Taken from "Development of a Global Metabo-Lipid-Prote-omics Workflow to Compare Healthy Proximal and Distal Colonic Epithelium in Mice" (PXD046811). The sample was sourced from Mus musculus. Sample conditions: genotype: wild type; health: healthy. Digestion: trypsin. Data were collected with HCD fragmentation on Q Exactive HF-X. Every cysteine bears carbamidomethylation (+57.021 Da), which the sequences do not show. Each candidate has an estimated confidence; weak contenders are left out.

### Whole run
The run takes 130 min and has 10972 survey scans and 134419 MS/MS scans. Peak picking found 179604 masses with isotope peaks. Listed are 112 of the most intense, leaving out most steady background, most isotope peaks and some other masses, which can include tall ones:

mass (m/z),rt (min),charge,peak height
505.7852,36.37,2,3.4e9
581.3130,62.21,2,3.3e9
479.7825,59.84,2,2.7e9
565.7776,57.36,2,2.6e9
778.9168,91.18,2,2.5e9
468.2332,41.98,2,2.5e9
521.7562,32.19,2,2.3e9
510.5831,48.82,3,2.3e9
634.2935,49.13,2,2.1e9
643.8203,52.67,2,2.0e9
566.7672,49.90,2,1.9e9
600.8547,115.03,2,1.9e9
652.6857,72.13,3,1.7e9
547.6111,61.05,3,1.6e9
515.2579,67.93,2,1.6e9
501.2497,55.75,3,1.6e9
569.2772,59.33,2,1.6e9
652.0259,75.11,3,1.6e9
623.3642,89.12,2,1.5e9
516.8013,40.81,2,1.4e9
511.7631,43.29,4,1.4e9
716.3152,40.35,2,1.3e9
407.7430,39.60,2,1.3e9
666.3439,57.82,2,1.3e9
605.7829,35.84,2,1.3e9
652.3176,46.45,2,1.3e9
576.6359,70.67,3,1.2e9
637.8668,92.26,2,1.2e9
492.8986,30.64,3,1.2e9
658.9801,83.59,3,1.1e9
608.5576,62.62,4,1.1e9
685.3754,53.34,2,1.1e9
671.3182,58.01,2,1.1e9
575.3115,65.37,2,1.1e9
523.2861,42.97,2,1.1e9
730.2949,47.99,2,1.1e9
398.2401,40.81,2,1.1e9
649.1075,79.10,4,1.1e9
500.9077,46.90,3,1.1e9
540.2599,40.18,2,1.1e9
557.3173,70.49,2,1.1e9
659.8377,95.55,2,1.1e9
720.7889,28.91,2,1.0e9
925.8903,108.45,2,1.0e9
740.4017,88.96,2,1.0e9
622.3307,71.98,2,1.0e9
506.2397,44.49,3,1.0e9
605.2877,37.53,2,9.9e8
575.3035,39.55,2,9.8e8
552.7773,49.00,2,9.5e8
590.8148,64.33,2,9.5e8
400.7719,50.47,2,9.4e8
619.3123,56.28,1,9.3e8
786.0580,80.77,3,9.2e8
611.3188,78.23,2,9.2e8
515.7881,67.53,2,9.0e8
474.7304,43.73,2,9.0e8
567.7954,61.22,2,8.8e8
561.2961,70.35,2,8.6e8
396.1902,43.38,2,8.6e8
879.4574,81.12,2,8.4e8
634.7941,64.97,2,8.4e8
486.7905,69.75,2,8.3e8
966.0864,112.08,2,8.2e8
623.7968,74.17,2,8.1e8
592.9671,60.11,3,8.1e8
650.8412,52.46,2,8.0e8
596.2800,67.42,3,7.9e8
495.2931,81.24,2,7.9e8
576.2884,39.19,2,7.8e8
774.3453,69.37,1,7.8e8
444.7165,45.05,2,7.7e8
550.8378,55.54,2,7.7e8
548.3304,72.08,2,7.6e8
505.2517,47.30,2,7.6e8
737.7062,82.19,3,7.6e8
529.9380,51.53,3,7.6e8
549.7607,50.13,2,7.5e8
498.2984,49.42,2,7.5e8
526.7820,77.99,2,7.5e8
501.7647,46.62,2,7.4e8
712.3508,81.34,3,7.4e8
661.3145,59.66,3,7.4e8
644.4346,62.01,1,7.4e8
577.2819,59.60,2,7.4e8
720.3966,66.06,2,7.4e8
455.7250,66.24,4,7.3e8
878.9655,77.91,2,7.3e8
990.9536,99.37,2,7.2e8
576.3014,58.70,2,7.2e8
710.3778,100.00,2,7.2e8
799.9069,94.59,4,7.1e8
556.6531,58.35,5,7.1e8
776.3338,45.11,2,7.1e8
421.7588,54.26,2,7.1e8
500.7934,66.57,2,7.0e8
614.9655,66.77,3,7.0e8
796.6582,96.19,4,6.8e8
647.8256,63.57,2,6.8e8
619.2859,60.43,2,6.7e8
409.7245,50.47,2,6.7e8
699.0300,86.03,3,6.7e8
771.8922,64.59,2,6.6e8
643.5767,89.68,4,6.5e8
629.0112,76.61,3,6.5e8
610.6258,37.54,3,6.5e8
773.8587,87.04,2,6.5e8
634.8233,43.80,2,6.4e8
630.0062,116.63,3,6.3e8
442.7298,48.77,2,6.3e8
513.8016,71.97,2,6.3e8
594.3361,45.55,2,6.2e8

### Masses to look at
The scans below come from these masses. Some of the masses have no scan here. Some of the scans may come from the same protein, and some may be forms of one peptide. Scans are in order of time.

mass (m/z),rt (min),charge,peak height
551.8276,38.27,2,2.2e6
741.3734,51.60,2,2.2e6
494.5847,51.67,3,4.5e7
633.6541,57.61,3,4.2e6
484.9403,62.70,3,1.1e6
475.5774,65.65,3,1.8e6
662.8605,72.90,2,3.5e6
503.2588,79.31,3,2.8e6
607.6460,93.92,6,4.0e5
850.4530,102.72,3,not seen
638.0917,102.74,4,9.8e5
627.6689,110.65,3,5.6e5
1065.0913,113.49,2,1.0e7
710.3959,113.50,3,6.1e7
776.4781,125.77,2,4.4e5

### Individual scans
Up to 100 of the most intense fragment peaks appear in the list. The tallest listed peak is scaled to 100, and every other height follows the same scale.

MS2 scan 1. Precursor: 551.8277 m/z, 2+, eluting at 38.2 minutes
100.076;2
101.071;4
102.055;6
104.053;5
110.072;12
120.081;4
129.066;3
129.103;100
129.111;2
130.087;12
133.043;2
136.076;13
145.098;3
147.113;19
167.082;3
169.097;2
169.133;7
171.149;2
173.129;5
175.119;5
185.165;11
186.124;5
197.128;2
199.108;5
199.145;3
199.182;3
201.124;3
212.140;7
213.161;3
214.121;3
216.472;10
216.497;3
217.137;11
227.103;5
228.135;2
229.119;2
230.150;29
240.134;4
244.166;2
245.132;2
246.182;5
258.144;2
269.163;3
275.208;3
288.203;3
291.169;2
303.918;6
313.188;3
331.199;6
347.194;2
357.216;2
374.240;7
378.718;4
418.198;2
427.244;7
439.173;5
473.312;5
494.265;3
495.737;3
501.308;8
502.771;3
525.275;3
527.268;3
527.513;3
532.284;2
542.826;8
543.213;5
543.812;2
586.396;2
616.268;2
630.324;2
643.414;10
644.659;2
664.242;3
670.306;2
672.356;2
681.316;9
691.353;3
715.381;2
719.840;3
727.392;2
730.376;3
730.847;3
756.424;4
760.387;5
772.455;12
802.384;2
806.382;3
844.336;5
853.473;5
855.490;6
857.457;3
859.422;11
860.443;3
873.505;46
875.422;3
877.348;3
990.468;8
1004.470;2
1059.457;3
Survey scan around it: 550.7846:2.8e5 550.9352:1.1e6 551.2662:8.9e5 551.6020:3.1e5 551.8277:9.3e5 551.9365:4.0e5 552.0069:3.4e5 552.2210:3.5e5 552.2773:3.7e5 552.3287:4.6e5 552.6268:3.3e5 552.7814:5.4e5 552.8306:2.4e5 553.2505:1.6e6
Interpretation: TKTEGLVQVK
Estimated probability: 0.99
Lower-ranked matches: -
Protein: Complement factor I (Cfi, Q61129)
Matched peaks: Imm-Q at 101.071 | Imm-E at 102.055 | y1-H2O+ at 129.103 | y1-NH3+ at 130.087 | y1+ at 147.113 | b2-H2O+ at 212.140 | b2+ at 230.150 | y2+ at 246.182 | b3-H2O+ at 313.188 | b3+ at 331.199 | y3-NH3+ at 357.216 | y3+ at 374.240 | y4+ at 473.312 | y9++ at 501.308 | precursor-H2O++ at 542.826 | y5+ at 586.396 | y6+ at 643.414 | y7+ at 772.455 | y8-H2O+ at 855.490 | y8+ at 873.505

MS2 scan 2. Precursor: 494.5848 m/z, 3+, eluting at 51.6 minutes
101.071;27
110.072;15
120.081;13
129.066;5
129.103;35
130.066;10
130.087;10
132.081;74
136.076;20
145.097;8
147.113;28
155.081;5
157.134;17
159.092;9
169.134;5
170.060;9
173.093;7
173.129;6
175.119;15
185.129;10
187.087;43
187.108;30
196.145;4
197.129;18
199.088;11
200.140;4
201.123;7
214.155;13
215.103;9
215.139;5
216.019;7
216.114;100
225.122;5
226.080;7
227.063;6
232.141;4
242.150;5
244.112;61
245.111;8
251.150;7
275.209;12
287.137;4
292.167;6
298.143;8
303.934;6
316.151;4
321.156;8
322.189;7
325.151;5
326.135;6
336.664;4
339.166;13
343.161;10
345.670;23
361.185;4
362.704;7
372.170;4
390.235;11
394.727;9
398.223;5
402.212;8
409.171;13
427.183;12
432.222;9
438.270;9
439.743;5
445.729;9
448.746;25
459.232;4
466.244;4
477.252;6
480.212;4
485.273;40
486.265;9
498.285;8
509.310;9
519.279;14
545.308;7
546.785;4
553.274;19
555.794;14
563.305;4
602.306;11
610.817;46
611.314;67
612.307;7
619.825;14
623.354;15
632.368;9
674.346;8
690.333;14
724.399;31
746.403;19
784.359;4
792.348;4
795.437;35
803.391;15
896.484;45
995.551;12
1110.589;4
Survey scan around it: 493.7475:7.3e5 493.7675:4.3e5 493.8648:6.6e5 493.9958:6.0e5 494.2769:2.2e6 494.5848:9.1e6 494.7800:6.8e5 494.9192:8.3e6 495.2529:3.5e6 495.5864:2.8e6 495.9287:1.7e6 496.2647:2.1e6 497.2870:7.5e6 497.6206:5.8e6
Interpretation: GWQDVTATNAYKK
Estimated probability: 0.99
Lower-ranked matches: -
Protein: Tumor protein D52 (Tpd52, Q62393)
Matched peaks: Imm-Q at 101.071 | y1-H2O+ at 129.103 | y1-NH3+ at 130.087 | Imm-Y at 136.076 | int(TA-CO) at 145.097 | y1+ at 147.113 | int(TA-H2O) at 155.081 | Imm-W at 159.092 | int(TA) at 173.093 | int(VT-CO) at 173.129 | int(DV-CO) at 187.108 | int(VT) at 201.123 | int(DV) at 215.103 | a2+ at 216.114 | b2+ at 244.112 | y2+ at 275.209 | int(ATN) at 287.137 | int(YK) at 292.167 | int(DVT-H2O) at 298.143 | int(DVT) at 316.151 | int(QDV) at 343.161 | y6++ at 362.704 | b3+ at 372.170 | y7++ at 398.223 | y3+ at 438.270 | y8-H2O++ at 439.743 | y8++ at 448.746 | y9++ at 498.285 | y4+ at 509.310 | y10-H2O++ at 546.785 | y10++ at 555.794 | y11-H2O++ at 610.817 | y11-NH3++ at 611.314 | y11++ at 619.825 | y5+ at 623.354 | y6+ at 724.399 | y7+ at 795.437 | y8+ at 896.484 | y9+ at 995.551 | y10+ at 1110.589

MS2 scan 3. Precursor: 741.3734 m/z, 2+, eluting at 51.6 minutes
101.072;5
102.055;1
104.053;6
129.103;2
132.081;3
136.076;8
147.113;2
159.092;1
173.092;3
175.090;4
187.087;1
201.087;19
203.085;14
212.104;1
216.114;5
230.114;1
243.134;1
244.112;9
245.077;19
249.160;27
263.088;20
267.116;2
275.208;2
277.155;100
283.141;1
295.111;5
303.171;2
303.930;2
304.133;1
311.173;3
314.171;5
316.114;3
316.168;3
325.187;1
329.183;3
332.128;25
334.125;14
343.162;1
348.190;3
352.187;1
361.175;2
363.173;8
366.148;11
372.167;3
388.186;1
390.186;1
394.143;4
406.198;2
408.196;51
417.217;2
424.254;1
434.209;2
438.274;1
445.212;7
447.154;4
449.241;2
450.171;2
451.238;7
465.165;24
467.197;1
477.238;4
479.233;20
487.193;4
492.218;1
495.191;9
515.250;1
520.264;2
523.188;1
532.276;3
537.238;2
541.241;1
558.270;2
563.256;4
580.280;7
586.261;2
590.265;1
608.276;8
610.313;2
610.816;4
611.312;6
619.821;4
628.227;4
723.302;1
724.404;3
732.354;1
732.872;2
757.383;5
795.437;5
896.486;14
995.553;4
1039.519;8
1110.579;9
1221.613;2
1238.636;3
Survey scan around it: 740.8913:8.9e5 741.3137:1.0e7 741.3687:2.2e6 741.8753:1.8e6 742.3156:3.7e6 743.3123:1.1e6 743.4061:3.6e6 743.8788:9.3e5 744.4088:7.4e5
Same neutral mass as scan 2, in a different charge state and at about the same time. The peaks in common include scan 2's y2+, y3+, y6+, y7+, y8+, y9+, y10+ and y11++.
Interpretation: GWQDVTATNAYKK
Estimated probability: 0.90
Lower-ranked matches: -
Protein: Tumor protein D52 (Tpd52, Q62393)
Matched peaks: Imm-Q at 101.072 | y1-H2O+ at 129.103 | Imm-Y at 136.076 | y1+ at 147.113 | Imm-W at 159.092 | a2+ at 216.114 | b2+ at 244.112 | y2+ at 275.208 | b3+ at 372.167 | y3+ at 438.274 | b4+ at 487.193 | a5+ at 558.270 | b5+ at 586.261 | y11-H2O++ at 610.816 | y11-NH3++ at 611.312 | y11++ at 619.821 | y6+ at 724.404 | y7+ at 795.437 | y8+ at 896.486 | y9+ at 995.553 | y10+ at 1110.579 | y11-NH3+ at 1221.613 | y11+ at 1238.636

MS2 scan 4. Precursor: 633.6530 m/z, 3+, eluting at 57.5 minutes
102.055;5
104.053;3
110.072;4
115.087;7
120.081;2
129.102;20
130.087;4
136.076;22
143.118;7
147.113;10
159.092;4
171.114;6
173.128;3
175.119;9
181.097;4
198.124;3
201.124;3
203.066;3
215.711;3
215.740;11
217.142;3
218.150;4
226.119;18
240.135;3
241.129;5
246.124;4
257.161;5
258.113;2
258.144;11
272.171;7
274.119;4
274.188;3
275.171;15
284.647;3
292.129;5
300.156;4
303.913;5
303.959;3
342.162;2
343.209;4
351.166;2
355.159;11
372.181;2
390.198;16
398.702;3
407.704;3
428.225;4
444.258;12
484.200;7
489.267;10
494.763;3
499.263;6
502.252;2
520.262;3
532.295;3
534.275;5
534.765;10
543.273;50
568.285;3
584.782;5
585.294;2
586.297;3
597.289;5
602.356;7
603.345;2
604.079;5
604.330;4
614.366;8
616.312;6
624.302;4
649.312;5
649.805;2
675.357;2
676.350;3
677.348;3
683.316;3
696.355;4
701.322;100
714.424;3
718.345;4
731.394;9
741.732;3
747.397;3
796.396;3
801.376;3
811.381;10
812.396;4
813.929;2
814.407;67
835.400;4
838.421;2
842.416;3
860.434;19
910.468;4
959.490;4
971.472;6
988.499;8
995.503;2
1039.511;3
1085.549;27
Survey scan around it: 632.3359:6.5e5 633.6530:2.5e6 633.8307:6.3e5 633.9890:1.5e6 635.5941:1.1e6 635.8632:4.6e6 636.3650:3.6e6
Interpretation: RSPSASDLPQEELVDQK
Estimated probability: 0.99
Lower-ranked matches: -
Protein: Complement factor I (Cfi, Q61129)
Matched peaks: Imm-E at 102.055 | y1-H2O+ at 129.102 | y1-NH3+ at 130.087 | y1+ at 147.113 | int(PQ-CO) at 198.124 | int(SD) at 203.066 | int(PQ) at 226.119 | b5-H2O++ at 241.129 | y2-H2O+ at 257.161 | y2-NH3+ at 258.144 | y2+ at 275.171 | b6-H2O++ at 284.647 | b7-H2O++ at 342.162 | b7++ at 351.166 | int(PQE) at 355.159 | y3+ at 390.198 | b8-H2O++ at 398.702 | b8++ at 407.704 | b4+ at 428.225 | y4+ at 489.267 | b5+ at 499.263 | b10++ at 520.262 | y9-H2O++ at 534.275 | y9-NH3++ at 534.765 | y9++ at 543.273 | b6-H2O+ at 568.285 | b11++ at 584.782 | b6+ at 586.297 | int(PQEEL) at 597.289 | y5+ at 602.356 | b12++ at 649.312 | b7-H2O+ at 683.316 | int(PQEELV) at 696.355 | b7+ at 701.322 | y6+ at 731.394 | b8-H2O+ at 796.396 | b8+ at 814.407 | y7-H2O+ at 842.416 | y7+ at 860.434 | y8-NH3+ at 971.472 | y8+ at 988.499 | b10+ at 1039.511 | y9+ at 1085.549

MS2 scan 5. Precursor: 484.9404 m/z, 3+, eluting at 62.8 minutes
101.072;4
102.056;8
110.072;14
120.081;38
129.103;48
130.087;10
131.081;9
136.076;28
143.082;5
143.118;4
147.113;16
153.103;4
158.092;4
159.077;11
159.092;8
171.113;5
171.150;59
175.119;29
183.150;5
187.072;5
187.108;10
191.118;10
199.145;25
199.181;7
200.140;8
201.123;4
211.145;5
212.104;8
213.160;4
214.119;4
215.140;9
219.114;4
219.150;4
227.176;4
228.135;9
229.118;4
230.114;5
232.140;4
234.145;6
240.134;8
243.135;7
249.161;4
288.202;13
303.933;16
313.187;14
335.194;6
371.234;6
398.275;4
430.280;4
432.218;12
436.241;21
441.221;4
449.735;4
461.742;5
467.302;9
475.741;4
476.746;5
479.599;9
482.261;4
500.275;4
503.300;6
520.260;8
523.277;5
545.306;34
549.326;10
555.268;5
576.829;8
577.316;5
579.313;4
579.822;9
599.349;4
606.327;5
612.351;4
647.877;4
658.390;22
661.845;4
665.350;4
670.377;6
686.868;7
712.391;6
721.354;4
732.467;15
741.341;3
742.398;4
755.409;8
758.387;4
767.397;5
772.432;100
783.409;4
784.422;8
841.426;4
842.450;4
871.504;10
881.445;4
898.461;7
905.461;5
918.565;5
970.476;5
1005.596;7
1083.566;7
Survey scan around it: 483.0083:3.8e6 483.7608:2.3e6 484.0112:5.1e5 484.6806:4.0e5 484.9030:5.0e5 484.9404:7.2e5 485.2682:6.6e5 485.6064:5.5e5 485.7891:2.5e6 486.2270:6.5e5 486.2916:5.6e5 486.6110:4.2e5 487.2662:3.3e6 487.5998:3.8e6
Interpretation: ASAAFSSVGSVITKK
Estimated probability: 0.99
Lower-ranked matches: -
Protein: Tumor protein D52 (Tpd52, Q62393)
Matched peaks: Imm-F at 120.081 | y1-H2O+ at 129.103 | y1-NH3+ at 130.087 | a2+ at 131.081 | y1+ at 147.113 | b2+ at 159.077 | b3-H2O+ at 212.104 | b3+ at 230.114 | y10++ at 503.300 | y11++ at 576.829 | y12++ at 612.351 | y13++ at 647.877 | b8+ at 721.354 | y7+ at 732.467 | y9+ at 918.565 | y10+ at 1005.596
Another precursor seems to contribute: IEKLEEYITTSK [z=3] - y2+ at 234.145 | b2+ at 243.135 | y3+ at 335.194 | y4+ at 436.241 | y5+ at 549.326 | y6+ at 712.391 | b6+ at 742.398 | y7+ at 841.426 | b7+ at 905.461 | y8+ at 970.476 | y9+ at 1083.566

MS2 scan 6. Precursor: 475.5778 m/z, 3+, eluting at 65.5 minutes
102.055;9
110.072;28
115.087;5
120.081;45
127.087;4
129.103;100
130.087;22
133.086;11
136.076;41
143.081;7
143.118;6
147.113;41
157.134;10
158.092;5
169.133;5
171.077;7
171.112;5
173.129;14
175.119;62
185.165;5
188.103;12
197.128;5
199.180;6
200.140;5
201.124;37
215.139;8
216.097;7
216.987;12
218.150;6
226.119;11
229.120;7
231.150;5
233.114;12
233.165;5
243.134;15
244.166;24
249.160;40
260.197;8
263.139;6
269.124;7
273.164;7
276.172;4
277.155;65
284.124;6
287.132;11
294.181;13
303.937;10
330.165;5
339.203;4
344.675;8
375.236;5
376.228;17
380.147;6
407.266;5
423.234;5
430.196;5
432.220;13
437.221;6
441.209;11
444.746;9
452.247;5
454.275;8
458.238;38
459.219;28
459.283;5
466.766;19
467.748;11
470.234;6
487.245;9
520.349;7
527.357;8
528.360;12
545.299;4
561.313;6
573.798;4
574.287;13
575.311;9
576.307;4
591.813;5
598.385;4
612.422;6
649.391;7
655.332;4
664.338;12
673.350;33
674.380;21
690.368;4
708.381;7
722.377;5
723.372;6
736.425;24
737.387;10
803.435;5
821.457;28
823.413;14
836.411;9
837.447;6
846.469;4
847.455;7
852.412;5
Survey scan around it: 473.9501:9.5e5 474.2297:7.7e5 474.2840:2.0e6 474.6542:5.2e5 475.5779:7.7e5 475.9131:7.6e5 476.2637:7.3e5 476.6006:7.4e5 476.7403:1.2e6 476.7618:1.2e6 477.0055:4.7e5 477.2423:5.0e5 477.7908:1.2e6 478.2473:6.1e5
Interpretation: PPQLHN[+0.9840]GLDFSAK
Estimated probability: 0.98
Lower-ranked matches: -
Protein: Phosphoenolpyruvate carboxykinase, cytosolic [GTP] (Pck1, Q9Z2V4)
Matched peaks: Imm-H at 110.072 | Imm-F at 120.081 | y1-H2O+ at 129.103 | y1-NH3+ at 130.087 | y1+ at 147.113 | y2-H2O+ at 200.140 | y2-NH3+ at 201.124 | y2+ at 218.150 | b6++ at 344.675 | y4+ at 452.247 | b9++ at 487.245 | y12-H2O++ at 655.332 | y12++ at 664.338 | y7+ at 737.387 | y8+ at 852.412

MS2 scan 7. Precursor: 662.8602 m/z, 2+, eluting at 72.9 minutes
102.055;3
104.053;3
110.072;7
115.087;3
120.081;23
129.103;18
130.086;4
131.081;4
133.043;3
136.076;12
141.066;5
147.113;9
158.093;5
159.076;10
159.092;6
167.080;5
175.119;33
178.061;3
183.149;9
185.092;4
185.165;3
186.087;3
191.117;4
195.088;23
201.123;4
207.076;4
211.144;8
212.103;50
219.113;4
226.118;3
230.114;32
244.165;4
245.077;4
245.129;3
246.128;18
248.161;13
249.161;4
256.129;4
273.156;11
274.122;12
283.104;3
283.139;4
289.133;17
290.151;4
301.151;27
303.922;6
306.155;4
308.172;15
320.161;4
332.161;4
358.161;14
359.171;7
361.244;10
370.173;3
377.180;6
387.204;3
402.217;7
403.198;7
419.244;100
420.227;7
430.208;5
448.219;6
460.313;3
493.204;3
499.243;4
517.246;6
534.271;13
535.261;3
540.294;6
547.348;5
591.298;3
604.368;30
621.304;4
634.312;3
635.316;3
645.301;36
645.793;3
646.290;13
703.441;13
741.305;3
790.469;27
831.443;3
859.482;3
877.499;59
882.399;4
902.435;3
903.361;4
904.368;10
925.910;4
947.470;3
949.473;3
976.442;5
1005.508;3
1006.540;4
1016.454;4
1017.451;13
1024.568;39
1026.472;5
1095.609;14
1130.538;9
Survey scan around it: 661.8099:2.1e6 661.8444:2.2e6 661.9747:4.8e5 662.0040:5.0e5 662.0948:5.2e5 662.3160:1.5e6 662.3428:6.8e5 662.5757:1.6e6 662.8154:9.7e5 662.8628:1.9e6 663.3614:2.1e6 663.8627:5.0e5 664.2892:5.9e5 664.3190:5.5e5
Against scan 5, the neutral mass is about 128.09 Da lighter. Shared peaks include that scan's b2+, b3+ and y1+. Shifted by that mass: that scan's y7+ to 604.368 (y6+ here), y9+ to 790.469 (y8+ here), y10+ to 877.499 (y9+ here).
Interpretation: ASAAFSSVGSVITK
Estimated probability: 0.99
Lower-ranked matches: -
Protein: Tumor protein D52 (Tpd52, Q62393)
Matched peaks: Imm-F at 120.081 | y1-H2O+ at 129.103 | y1-NH3+ at 130.086 | a2+ at 131.081 | b2-H2O+ at 141.066 | y1+ at 147.113 | b2+ at 159.076 | int(AF-CO) at 191.117 | b3-H2O+ at 212.103 | int(AF) at 219.113 | b3+ at 230.114 | y2+ at 248.161 | a4+ at 273.156 | b4-H2O+ at 283.139 | int(AAF) at 290.151 | b4+ at 301.151 | y3+ at 361.244 | int(SAAF) at 377.180 | a5+ at 420.227 | b5-H2O+ at 430.208 | b5+ at 448.219 | y4+ at 460.313 | b6-H2O+ at 517.246 | y5+ at 547.348 | y6+ at 604.368 | y7+ at 703.441 | y8+ at 790.469 | y9-H2O+ at 859.482 | y9+ at 877.499 | y10+ at 1024.568 | y11+ at 1095.609

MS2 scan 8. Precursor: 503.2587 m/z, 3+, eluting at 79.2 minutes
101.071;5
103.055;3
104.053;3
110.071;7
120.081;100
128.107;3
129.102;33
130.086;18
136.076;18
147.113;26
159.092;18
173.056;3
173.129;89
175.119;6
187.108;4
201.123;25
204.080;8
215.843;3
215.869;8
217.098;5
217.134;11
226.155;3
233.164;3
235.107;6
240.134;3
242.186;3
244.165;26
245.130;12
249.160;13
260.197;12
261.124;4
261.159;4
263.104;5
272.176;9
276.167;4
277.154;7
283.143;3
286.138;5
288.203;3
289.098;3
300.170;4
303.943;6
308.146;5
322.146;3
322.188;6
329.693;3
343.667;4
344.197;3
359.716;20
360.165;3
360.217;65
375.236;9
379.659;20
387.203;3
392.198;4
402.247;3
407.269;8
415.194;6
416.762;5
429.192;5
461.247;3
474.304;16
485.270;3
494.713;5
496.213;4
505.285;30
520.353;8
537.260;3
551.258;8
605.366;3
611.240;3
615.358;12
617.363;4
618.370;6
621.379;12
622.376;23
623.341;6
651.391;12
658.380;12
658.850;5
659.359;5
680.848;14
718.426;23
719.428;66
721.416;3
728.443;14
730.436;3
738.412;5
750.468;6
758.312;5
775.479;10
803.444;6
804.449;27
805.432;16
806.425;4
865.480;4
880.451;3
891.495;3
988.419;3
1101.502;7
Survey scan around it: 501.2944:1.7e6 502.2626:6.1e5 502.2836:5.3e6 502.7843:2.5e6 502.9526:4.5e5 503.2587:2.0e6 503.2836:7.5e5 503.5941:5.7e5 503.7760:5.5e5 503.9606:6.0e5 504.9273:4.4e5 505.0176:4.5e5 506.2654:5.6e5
Interpretation: FDKDHDVMLFLK
Estimated probability: 0.99
Lower-ranked matches: -
Protein: Ubiquitin carboxyl-terminal hydrolase 7 (Usp7, Q6A4J8)
Matched peaks: Imm-M at 104.053 | Imm-H at 110.071 | Imm-F at 120.081 | y1-H2O+ at 129.102 | y1-NH3+ at 130.086 | y1+ at 147.113 | a2+ at 235.107 | y2-H2O+ at 242.186 | y2+ at 260.197 | b2+ at 263.104 | b5++ at 322.146 | b6++ at 379.659 | int(MLF) at 392.198 | y3+ at 407.269 | b7++ at 429.192 | b8++ at 494.713 | int(DKDH) at 496.213 | int(MLFL) at 505.285 | y4+ at 520.353 | b9++ at 551.258 | y10++ at 623.341 | y5+ at 651.391 | y11++ at 680.848 | y6+ at 750.468 | b6+ at 758.312 | y7+ at 865.480 | b8+ at 988.419 | b9+ at 1101.502

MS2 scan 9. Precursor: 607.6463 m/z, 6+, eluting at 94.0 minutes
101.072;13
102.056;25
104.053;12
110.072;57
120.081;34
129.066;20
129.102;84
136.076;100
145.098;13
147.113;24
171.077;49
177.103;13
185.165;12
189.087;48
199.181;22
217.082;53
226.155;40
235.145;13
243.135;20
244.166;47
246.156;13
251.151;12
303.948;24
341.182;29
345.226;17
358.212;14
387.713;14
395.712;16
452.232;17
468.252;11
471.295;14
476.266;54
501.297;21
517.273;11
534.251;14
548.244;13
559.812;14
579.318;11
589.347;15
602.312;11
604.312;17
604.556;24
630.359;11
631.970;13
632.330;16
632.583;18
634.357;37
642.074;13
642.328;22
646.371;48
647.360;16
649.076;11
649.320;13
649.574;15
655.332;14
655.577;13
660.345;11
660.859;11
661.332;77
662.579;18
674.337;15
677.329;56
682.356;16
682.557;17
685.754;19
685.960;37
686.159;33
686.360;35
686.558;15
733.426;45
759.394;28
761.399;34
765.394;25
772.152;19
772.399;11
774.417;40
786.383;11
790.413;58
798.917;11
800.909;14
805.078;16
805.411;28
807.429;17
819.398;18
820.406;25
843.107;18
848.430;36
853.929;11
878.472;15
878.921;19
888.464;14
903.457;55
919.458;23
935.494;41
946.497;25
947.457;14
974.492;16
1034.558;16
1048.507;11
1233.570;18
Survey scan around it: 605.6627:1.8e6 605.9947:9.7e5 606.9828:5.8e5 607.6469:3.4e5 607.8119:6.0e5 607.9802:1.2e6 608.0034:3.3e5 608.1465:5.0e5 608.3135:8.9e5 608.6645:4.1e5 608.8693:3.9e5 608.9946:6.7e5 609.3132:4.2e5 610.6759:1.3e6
Interpretation: TDPKDPANYILHAVLVHSGDNHGGHYVVYLNPK
Estimated probability: 0.90
Lower-ranked matches: -
Protein: Ubiquitin carboxyl-terminal hydrolase 7 (Usp7, Q6A4J8)
Matched peaks: Imm-H at 110.072 | y1-H2O+ at 129.102 | Imm-Y at 136.076 | y1+ at 147.113 | a2+ at 189.087 | b2+ at 217.082 | y2-H2O+ at 226.155 | y2+ at 244.166 | y3-NH3+ at 341.182 | y3+ at 358.212 | y4+ at 471.295 | y17+++ at 631.970 | y5+ at 634.357 | b12-H2O++ at 674.337 | y6+ at 733.426 | y21+++ at 759.394 | y22+++ at 805.078 | y22+++ M+1 at 805.411 | y16++ at 878.921 | y17++ at 947.457

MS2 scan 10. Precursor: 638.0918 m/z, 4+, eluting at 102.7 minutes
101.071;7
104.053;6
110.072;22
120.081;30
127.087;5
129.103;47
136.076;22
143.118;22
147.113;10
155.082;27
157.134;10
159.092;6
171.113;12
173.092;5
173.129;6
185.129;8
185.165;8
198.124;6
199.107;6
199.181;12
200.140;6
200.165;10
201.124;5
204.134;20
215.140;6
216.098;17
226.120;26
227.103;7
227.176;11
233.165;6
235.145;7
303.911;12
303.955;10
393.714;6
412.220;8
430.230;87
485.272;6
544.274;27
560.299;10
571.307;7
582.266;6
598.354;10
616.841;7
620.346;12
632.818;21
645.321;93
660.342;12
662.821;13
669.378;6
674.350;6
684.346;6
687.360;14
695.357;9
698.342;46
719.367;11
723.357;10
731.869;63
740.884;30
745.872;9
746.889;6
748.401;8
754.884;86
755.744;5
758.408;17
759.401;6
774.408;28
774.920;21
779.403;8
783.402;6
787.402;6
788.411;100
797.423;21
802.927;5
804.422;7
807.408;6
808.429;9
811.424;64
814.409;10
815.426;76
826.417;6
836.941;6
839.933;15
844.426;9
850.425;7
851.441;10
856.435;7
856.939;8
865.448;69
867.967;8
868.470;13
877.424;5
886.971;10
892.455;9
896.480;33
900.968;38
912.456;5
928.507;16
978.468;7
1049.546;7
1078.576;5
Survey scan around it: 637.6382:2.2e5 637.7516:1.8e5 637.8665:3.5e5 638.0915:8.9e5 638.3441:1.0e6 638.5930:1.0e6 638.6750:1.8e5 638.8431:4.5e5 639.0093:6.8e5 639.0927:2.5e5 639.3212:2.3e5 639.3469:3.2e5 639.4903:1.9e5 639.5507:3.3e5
Interpretation: LAKEEGWLAEHMLILGITNPEGK
Estimated probability: 0.99
Lower-ranked matches: -
Protein: Phosphoenolpyruvate carboxykinase, cytosolic [GTP] (Pck1, Q9Z2V4)
Matched peaks: Imm-M at 104.053 | Imm-H at 110.072 | y1-H2O+ at 129.103 | int(LG-CO) at 143.118 | y1+ at 147.113 | a2+ at 157.134 | Imm-W at 159.092 | int(LG) at 171.113 | b2+ at 185.129 | int(PE-CO) at 199.107 | int(LI-CO) at 199.181 | int(AK) at 200.140 | y2+ at 204.134 | int(IT) at 215.140 | int(TN) at 216.098 | int(PE) at 227.103 | int(LI) at 227.176 | y4-H2O+ at 412.220 | y4+ at 430.230 | y5+ at 544.274 | b5+ at 571.307 | b11++ at 632.818 | y6+ at 645.321 | b12++ at 698.342 | b13-H2O++ at 745.872 | b13++ at 754.884 | y7+ at 758.408 | y8-H2O+ at 797.423 | b14++ at 811.424 | b7+ at 814.409 | y8+ at 815.426 | b15++ at 867.967 | y16++ at 868.470 | b16++ at 896.480 | y9+ at 928.507

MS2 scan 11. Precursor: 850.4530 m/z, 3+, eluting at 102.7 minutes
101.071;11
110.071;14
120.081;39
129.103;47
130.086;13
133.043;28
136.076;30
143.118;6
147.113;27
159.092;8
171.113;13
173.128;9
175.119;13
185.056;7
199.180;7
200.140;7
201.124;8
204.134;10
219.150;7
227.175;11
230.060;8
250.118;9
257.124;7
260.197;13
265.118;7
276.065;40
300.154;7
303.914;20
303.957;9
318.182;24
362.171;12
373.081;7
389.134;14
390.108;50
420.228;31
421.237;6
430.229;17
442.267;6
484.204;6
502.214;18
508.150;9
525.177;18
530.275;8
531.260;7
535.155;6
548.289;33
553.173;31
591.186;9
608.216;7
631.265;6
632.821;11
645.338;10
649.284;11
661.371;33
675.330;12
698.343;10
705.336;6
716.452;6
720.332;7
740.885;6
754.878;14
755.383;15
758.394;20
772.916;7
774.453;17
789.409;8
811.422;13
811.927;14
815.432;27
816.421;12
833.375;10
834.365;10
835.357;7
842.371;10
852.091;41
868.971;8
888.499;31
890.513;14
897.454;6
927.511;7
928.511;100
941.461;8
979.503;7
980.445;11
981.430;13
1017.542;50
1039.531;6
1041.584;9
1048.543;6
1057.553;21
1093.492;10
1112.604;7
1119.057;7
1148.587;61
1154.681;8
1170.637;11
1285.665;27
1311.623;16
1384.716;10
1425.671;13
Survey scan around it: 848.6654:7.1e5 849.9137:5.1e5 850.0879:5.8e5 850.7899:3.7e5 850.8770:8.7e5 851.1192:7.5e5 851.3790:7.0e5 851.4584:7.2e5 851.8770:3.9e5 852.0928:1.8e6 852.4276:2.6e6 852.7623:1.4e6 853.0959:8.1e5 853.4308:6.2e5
The same neutral mass as scan 10, in a different charge state and at about the same time. The peaks in common include scan 10's b13++, b14++, y1+, y2+, y4+, y7+, y8+ and y9+.
Interpretation: LAKEEGWLAEHMLILGITNPEGK
Estimated probability: 0.99
Lower-ranked matches: -
Protein: Phosphoenolpyruvate carboxykinase, cytosolic [GTP] (Pck1, Q9Z2V4)
Matched peaks: Imm-H at 110.071 | y1-H2O+ at 129.103 | y1-NH3+ at 130.086 | y1+ at 147.113 | Imm-W at 159.092 | y2+ at 204.134 | y4+ at 430.229 | b4+ at 442.267 | b11++ at 632.821 | b12++ at 698.343 | b13++ at 754.878 | b13++ M+1 at 755.383 | y7+ at 758.394 | b14++ at 811.422 | y15++ at 811.927 | y8+ at 815.432 | b8+ at 927.511 | y9+ at 928.511 | y10+ at 1041.584 | y20++ at 1119.057 | y11+ at 1154.681
Another precursor seems to contribute: CDNYMENLLQCIK [z=2] - y2+ at 260.197 | b2+ at 276.065 | b3+ at 390.108 | y3+ at 420.228 | y4+ at 548.289 | b4+ at 553.173 | y5+ at 661.371 | y6+ at 774.453 | y7+ at 888.499 | y8+ at 1017.542 | y9+ at 1148.587

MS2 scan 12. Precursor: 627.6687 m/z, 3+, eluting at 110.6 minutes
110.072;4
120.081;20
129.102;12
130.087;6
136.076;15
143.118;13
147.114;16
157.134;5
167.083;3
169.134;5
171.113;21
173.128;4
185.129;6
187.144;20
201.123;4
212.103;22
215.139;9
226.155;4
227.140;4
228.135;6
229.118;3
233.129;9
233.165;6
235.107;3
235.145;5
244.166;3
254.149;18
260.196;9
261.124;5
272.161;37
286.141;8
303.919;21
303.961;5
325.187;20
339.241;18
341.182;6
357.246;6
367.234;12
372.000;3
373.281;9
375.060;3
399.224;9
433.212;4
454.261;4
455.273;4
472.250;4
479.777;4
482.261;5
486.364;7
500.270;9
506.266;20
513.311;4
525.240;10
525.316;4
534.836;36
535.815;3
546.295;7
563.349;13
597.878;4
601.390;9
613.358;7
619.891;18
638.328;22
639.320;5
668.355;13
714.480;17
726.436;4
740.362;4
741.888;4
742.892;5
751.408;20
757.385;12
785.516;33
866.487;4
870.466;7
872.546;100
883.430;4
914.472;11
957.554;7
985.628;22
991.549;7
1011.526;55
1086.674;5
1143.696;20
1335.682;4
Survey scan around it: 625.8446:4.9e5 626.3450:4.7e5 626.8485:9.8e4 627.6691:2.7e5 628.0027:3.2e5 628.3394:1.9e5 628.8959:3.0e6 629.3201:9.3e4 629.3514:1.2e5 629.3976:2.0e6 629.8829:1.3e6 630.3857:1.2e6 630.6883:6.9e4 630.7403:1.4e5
Interpretation: LGLDFPNLPYLID[-18.0106]GSHK
Estimated probability: 0.55
Lower-ranked matches: LGLDFPNLPYLIDGS[-18.0106]HK - 0.30
The doubt is over which residue is modified.
Protein: Glutathione S-transferase Mu 1 (Gstm1, P10649) (or a close relative)
Matched peaks, assuming the first: Imm-H at 110.072 | Imm-F at 120.081 | y1-H2O+ at 129.102 | y1-NH3+ at 130.087 | Imm-Y at 136.076 | a2+ at 143.118 | y1+ at 147.114 | b2+ at 171.113 | int(GLD) at 286.141 | int(PNL) at 325.187 | b4+ at 399.224 | y9++ at 506.266 | y5+ at 525.240 | b5+ at 546.295 | y6+ at 638.328 | y12++ at 668.355 | b7-NH3+ at 740.362 | y13++ at 741.888 | y7+ at 751.408 | b7+ at 757.385 | b8+ at 870.466 | y8+ at 914.472 | y9+ at 1011.526 | y12+ at 1335.682

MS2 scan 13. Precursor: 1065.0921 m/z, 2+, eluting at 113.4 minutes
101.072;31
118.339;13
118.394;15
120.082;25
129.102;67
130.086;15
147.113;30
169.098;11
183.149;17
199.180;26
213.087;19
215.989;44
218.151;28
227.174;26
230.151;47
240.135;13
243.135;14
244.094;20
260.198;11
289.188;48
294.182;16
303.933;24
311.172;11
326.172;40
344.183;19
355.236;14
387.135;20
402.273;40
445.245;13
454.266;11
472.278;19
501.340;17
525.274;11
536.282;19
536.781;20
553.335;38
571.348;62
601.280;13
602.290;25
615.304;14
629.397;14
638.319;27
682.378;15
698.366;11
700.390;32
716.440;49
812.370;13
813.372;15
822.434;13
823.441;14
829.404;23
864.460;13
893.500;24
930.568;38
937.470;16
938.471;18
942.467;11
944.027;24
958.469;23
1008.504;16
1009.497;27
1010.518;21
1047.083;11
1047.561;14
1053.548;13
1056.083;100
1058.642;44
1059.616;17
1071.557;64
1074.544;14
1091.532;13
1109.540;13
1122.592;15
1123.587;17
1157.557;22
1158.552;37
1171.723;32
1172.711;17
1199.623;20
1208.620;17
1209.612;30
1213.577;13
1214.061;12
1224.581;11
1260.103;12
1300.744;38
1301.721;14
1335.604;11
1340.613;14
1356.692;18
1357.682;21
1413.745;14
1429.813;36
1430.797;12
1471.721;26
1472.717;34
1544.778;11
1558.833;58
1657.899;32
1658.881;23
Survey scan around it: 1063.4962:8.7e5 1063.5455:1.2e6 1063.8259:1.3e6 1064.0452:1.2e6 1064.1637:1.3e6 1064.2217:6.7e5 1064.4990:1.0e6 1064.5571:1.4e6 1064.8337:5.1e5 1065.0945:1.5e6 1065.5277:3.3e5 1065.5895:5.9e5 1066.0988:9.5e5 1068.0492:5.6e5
Interpretation: ELTKVEEEIQTLSQVLAAK
Estimated probability: 0.99
Lower-ranked matches: -
Protein: Tumor protein D52 (Tpd52, Q62393)
Matched peaks: Imm-Q at 101.072 | y1-H2O+ at 129.102 | y1-NH3+ at 130.086 | y1+ at 147.113 | y2+ at 218.151 | int(TK) at 230.151 | b2+ at 243.135 | y3+ at 289.188 | b3-H2O+ at 326.172 | b3+ at 344.183 | int(VLAA) at 355.236 | y4+ at 402.273 | b4-H2O+ at 454.266 | b4+ at 472.278 | y5+ at 501.340 | b9++ at 536.282 | b9++ M+1 at 536.781 | b5-H2O+ at 553.335 | b5+ at 571.348 | y6+ at 629.397 | b6-H2O+ at 682.378 | b12-H2O++ at 698.366 | b6+ at 700.390 | y7+ at 716.440 | b15++ at 864.460 | y16++ at 893.500 | y9+ at 930.568 | y17++ at 944.027 | b8+ at 958.469 | b9-H2O+ at 1053.548 | precursor-H2O++ at 1056.083 | b9+ at 1071.557 | y11+ at 1171.723 | b10+ at 1199.623 | y12+ at 1300.744 | b12+ at 1413.745 | y13+ at 1429.813 | y14+ at 1558.833 | y15+ at 1657.899

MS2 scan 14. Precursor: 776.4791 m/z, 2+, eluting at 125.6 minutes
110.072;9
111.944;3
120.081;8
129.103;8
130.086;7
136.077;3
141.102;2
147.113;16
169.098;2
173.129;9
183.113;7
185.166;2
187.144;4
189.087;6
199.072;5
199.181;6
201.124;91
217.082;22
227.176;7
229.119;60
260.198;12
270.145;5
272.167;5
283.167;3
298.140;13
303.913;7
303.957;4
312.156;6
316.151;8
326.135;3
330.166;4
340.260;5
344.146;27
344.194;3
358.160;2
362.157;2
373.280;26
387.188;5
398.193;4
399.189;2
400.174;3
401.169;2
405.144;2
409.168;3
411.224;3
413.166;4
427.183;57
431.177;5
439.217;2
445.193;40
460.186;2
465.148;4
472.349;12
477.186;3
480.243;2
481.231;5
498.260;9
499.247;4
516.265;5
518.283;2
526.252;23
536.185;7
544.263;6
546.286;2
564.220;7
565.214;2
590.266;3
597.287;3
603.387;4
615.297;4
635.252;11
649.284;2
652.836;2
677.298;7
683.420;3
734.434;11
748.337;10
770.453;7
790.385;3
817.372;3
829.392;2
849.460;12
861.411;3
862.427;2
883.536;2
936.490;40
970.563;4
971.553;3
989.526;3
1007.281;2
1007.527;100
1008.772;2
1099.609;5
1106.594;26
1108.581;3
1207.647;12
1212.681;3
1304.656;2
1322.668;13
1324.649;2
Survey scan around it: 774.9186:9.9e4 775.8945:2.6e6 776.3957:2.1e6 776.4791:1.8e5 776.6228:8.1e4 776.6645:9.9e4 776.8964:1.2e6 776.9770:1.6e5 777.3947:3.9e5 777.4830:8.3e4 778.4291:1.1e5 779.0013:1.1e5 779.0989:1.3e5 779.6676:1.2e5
Interpretation: LLLLESISGLLQPR
Estimated probability: 0.90
Lower-ranked matches: -
Protein: Proline-, glutamic acid- and leucine-rich protein 1 (Pelp1, Q9DBD5)
Matched peaks: a2+ at 199.181 | b2+ at 227.176 | b3+ at 340.260 | y6+ at 683.420 | y7+ at 770.453 | y8+ at 883.536 | y9+ at 970.563 | y10+ at 1099.609 | y11+ at 1212.681
Another precursor seems to contribute: DLDTVASDMMVLLK [z=2] - y1+ at 147.113 | b2+ at 229.119 | y2+ at 260.198 | b3+ at 344.146 | y3+ at 373.280 | b4+ at 445.193 | y4+ at 472.349 | b5+ at 544.263 | y5+ at 603.387 | b6+ at 615.297 | y6+ at 734.434 | y7+ at 849.460 | y8+ at 936.490 | y9+ at 1007.527 | y10+ at 1106.594 | y11+ at 1207.647 | y12+ at 1322.668

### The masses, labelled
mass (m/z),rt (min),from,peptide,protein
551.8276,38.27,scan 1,TKTEGLVQVK,Cfi
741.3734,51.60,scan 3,GWQDVTATNAYKK,Tpd52
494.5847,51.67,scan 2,GWQDVTATNAYKK,Tpd52
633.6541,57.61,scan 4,RSPSASDLPQEELVDQK,Cfi
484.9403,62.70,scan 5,ASAAFSSVGSVITKK,Tpd52
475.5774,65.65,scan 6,PPQLHN[+0.9840]GLDFSAK,Pck1
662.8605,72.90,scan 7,ASAAFSSVGSVITK,Tpd52
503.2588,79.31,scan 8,FDKDHDVMLFLK,Usp7
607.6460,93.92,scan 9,TDPKDPANYILHAVLVHSGDNHGGHYVVYLNPK,Usp7
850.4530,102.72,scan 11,LAKEEGWLAEHMLILGITNPEGK,Pck1
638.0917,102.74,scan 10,LAKEEGWLAEHMLILGITNPEGK,Pck1
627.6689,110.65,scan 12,LGLDFPNLPYLID[-18.0106]GSHK (site uncertain),Gstm1 (or a close relative)
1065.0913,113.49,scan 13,ELTKVEEEIQTLSQVLAAK,Tpd52
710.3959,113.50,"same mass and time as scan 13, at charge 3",ELTKVEEEIQTLSQVLAAK,Tpd52
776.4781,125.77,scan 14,LLLLESISGLLQPR,Pelp1

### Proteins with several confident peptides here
- Scans 1 and 4: 2 peptides of Complement factor I (Cfi, Q61129). These scans cover residues 19-35 and 124-133 of its 603 residues.
- Scans 2, 3, 5, 7 and 13: 4 peptides of Tumor protein D52 (Tpd52, Q62393). These scans cover residues 81-99, 125-137 and 149-163 of its 224 residues.
- Scans 6, 10 and 11: 2 peptides of Phosphoenolpyruvate carboxykinase, cytosolic [GTP] (Pck1, Q9Z2V4). These scans cover residues 2-14 and 254-276 of its 622 residues.
- Scans 8 and 9: 2 peptides of Ubiquitin carboxyl-terminal hydrolase 7 (Usp7, Q6A4J8). These scans cover residues 441-473 and 680-691 of its 1103 residues.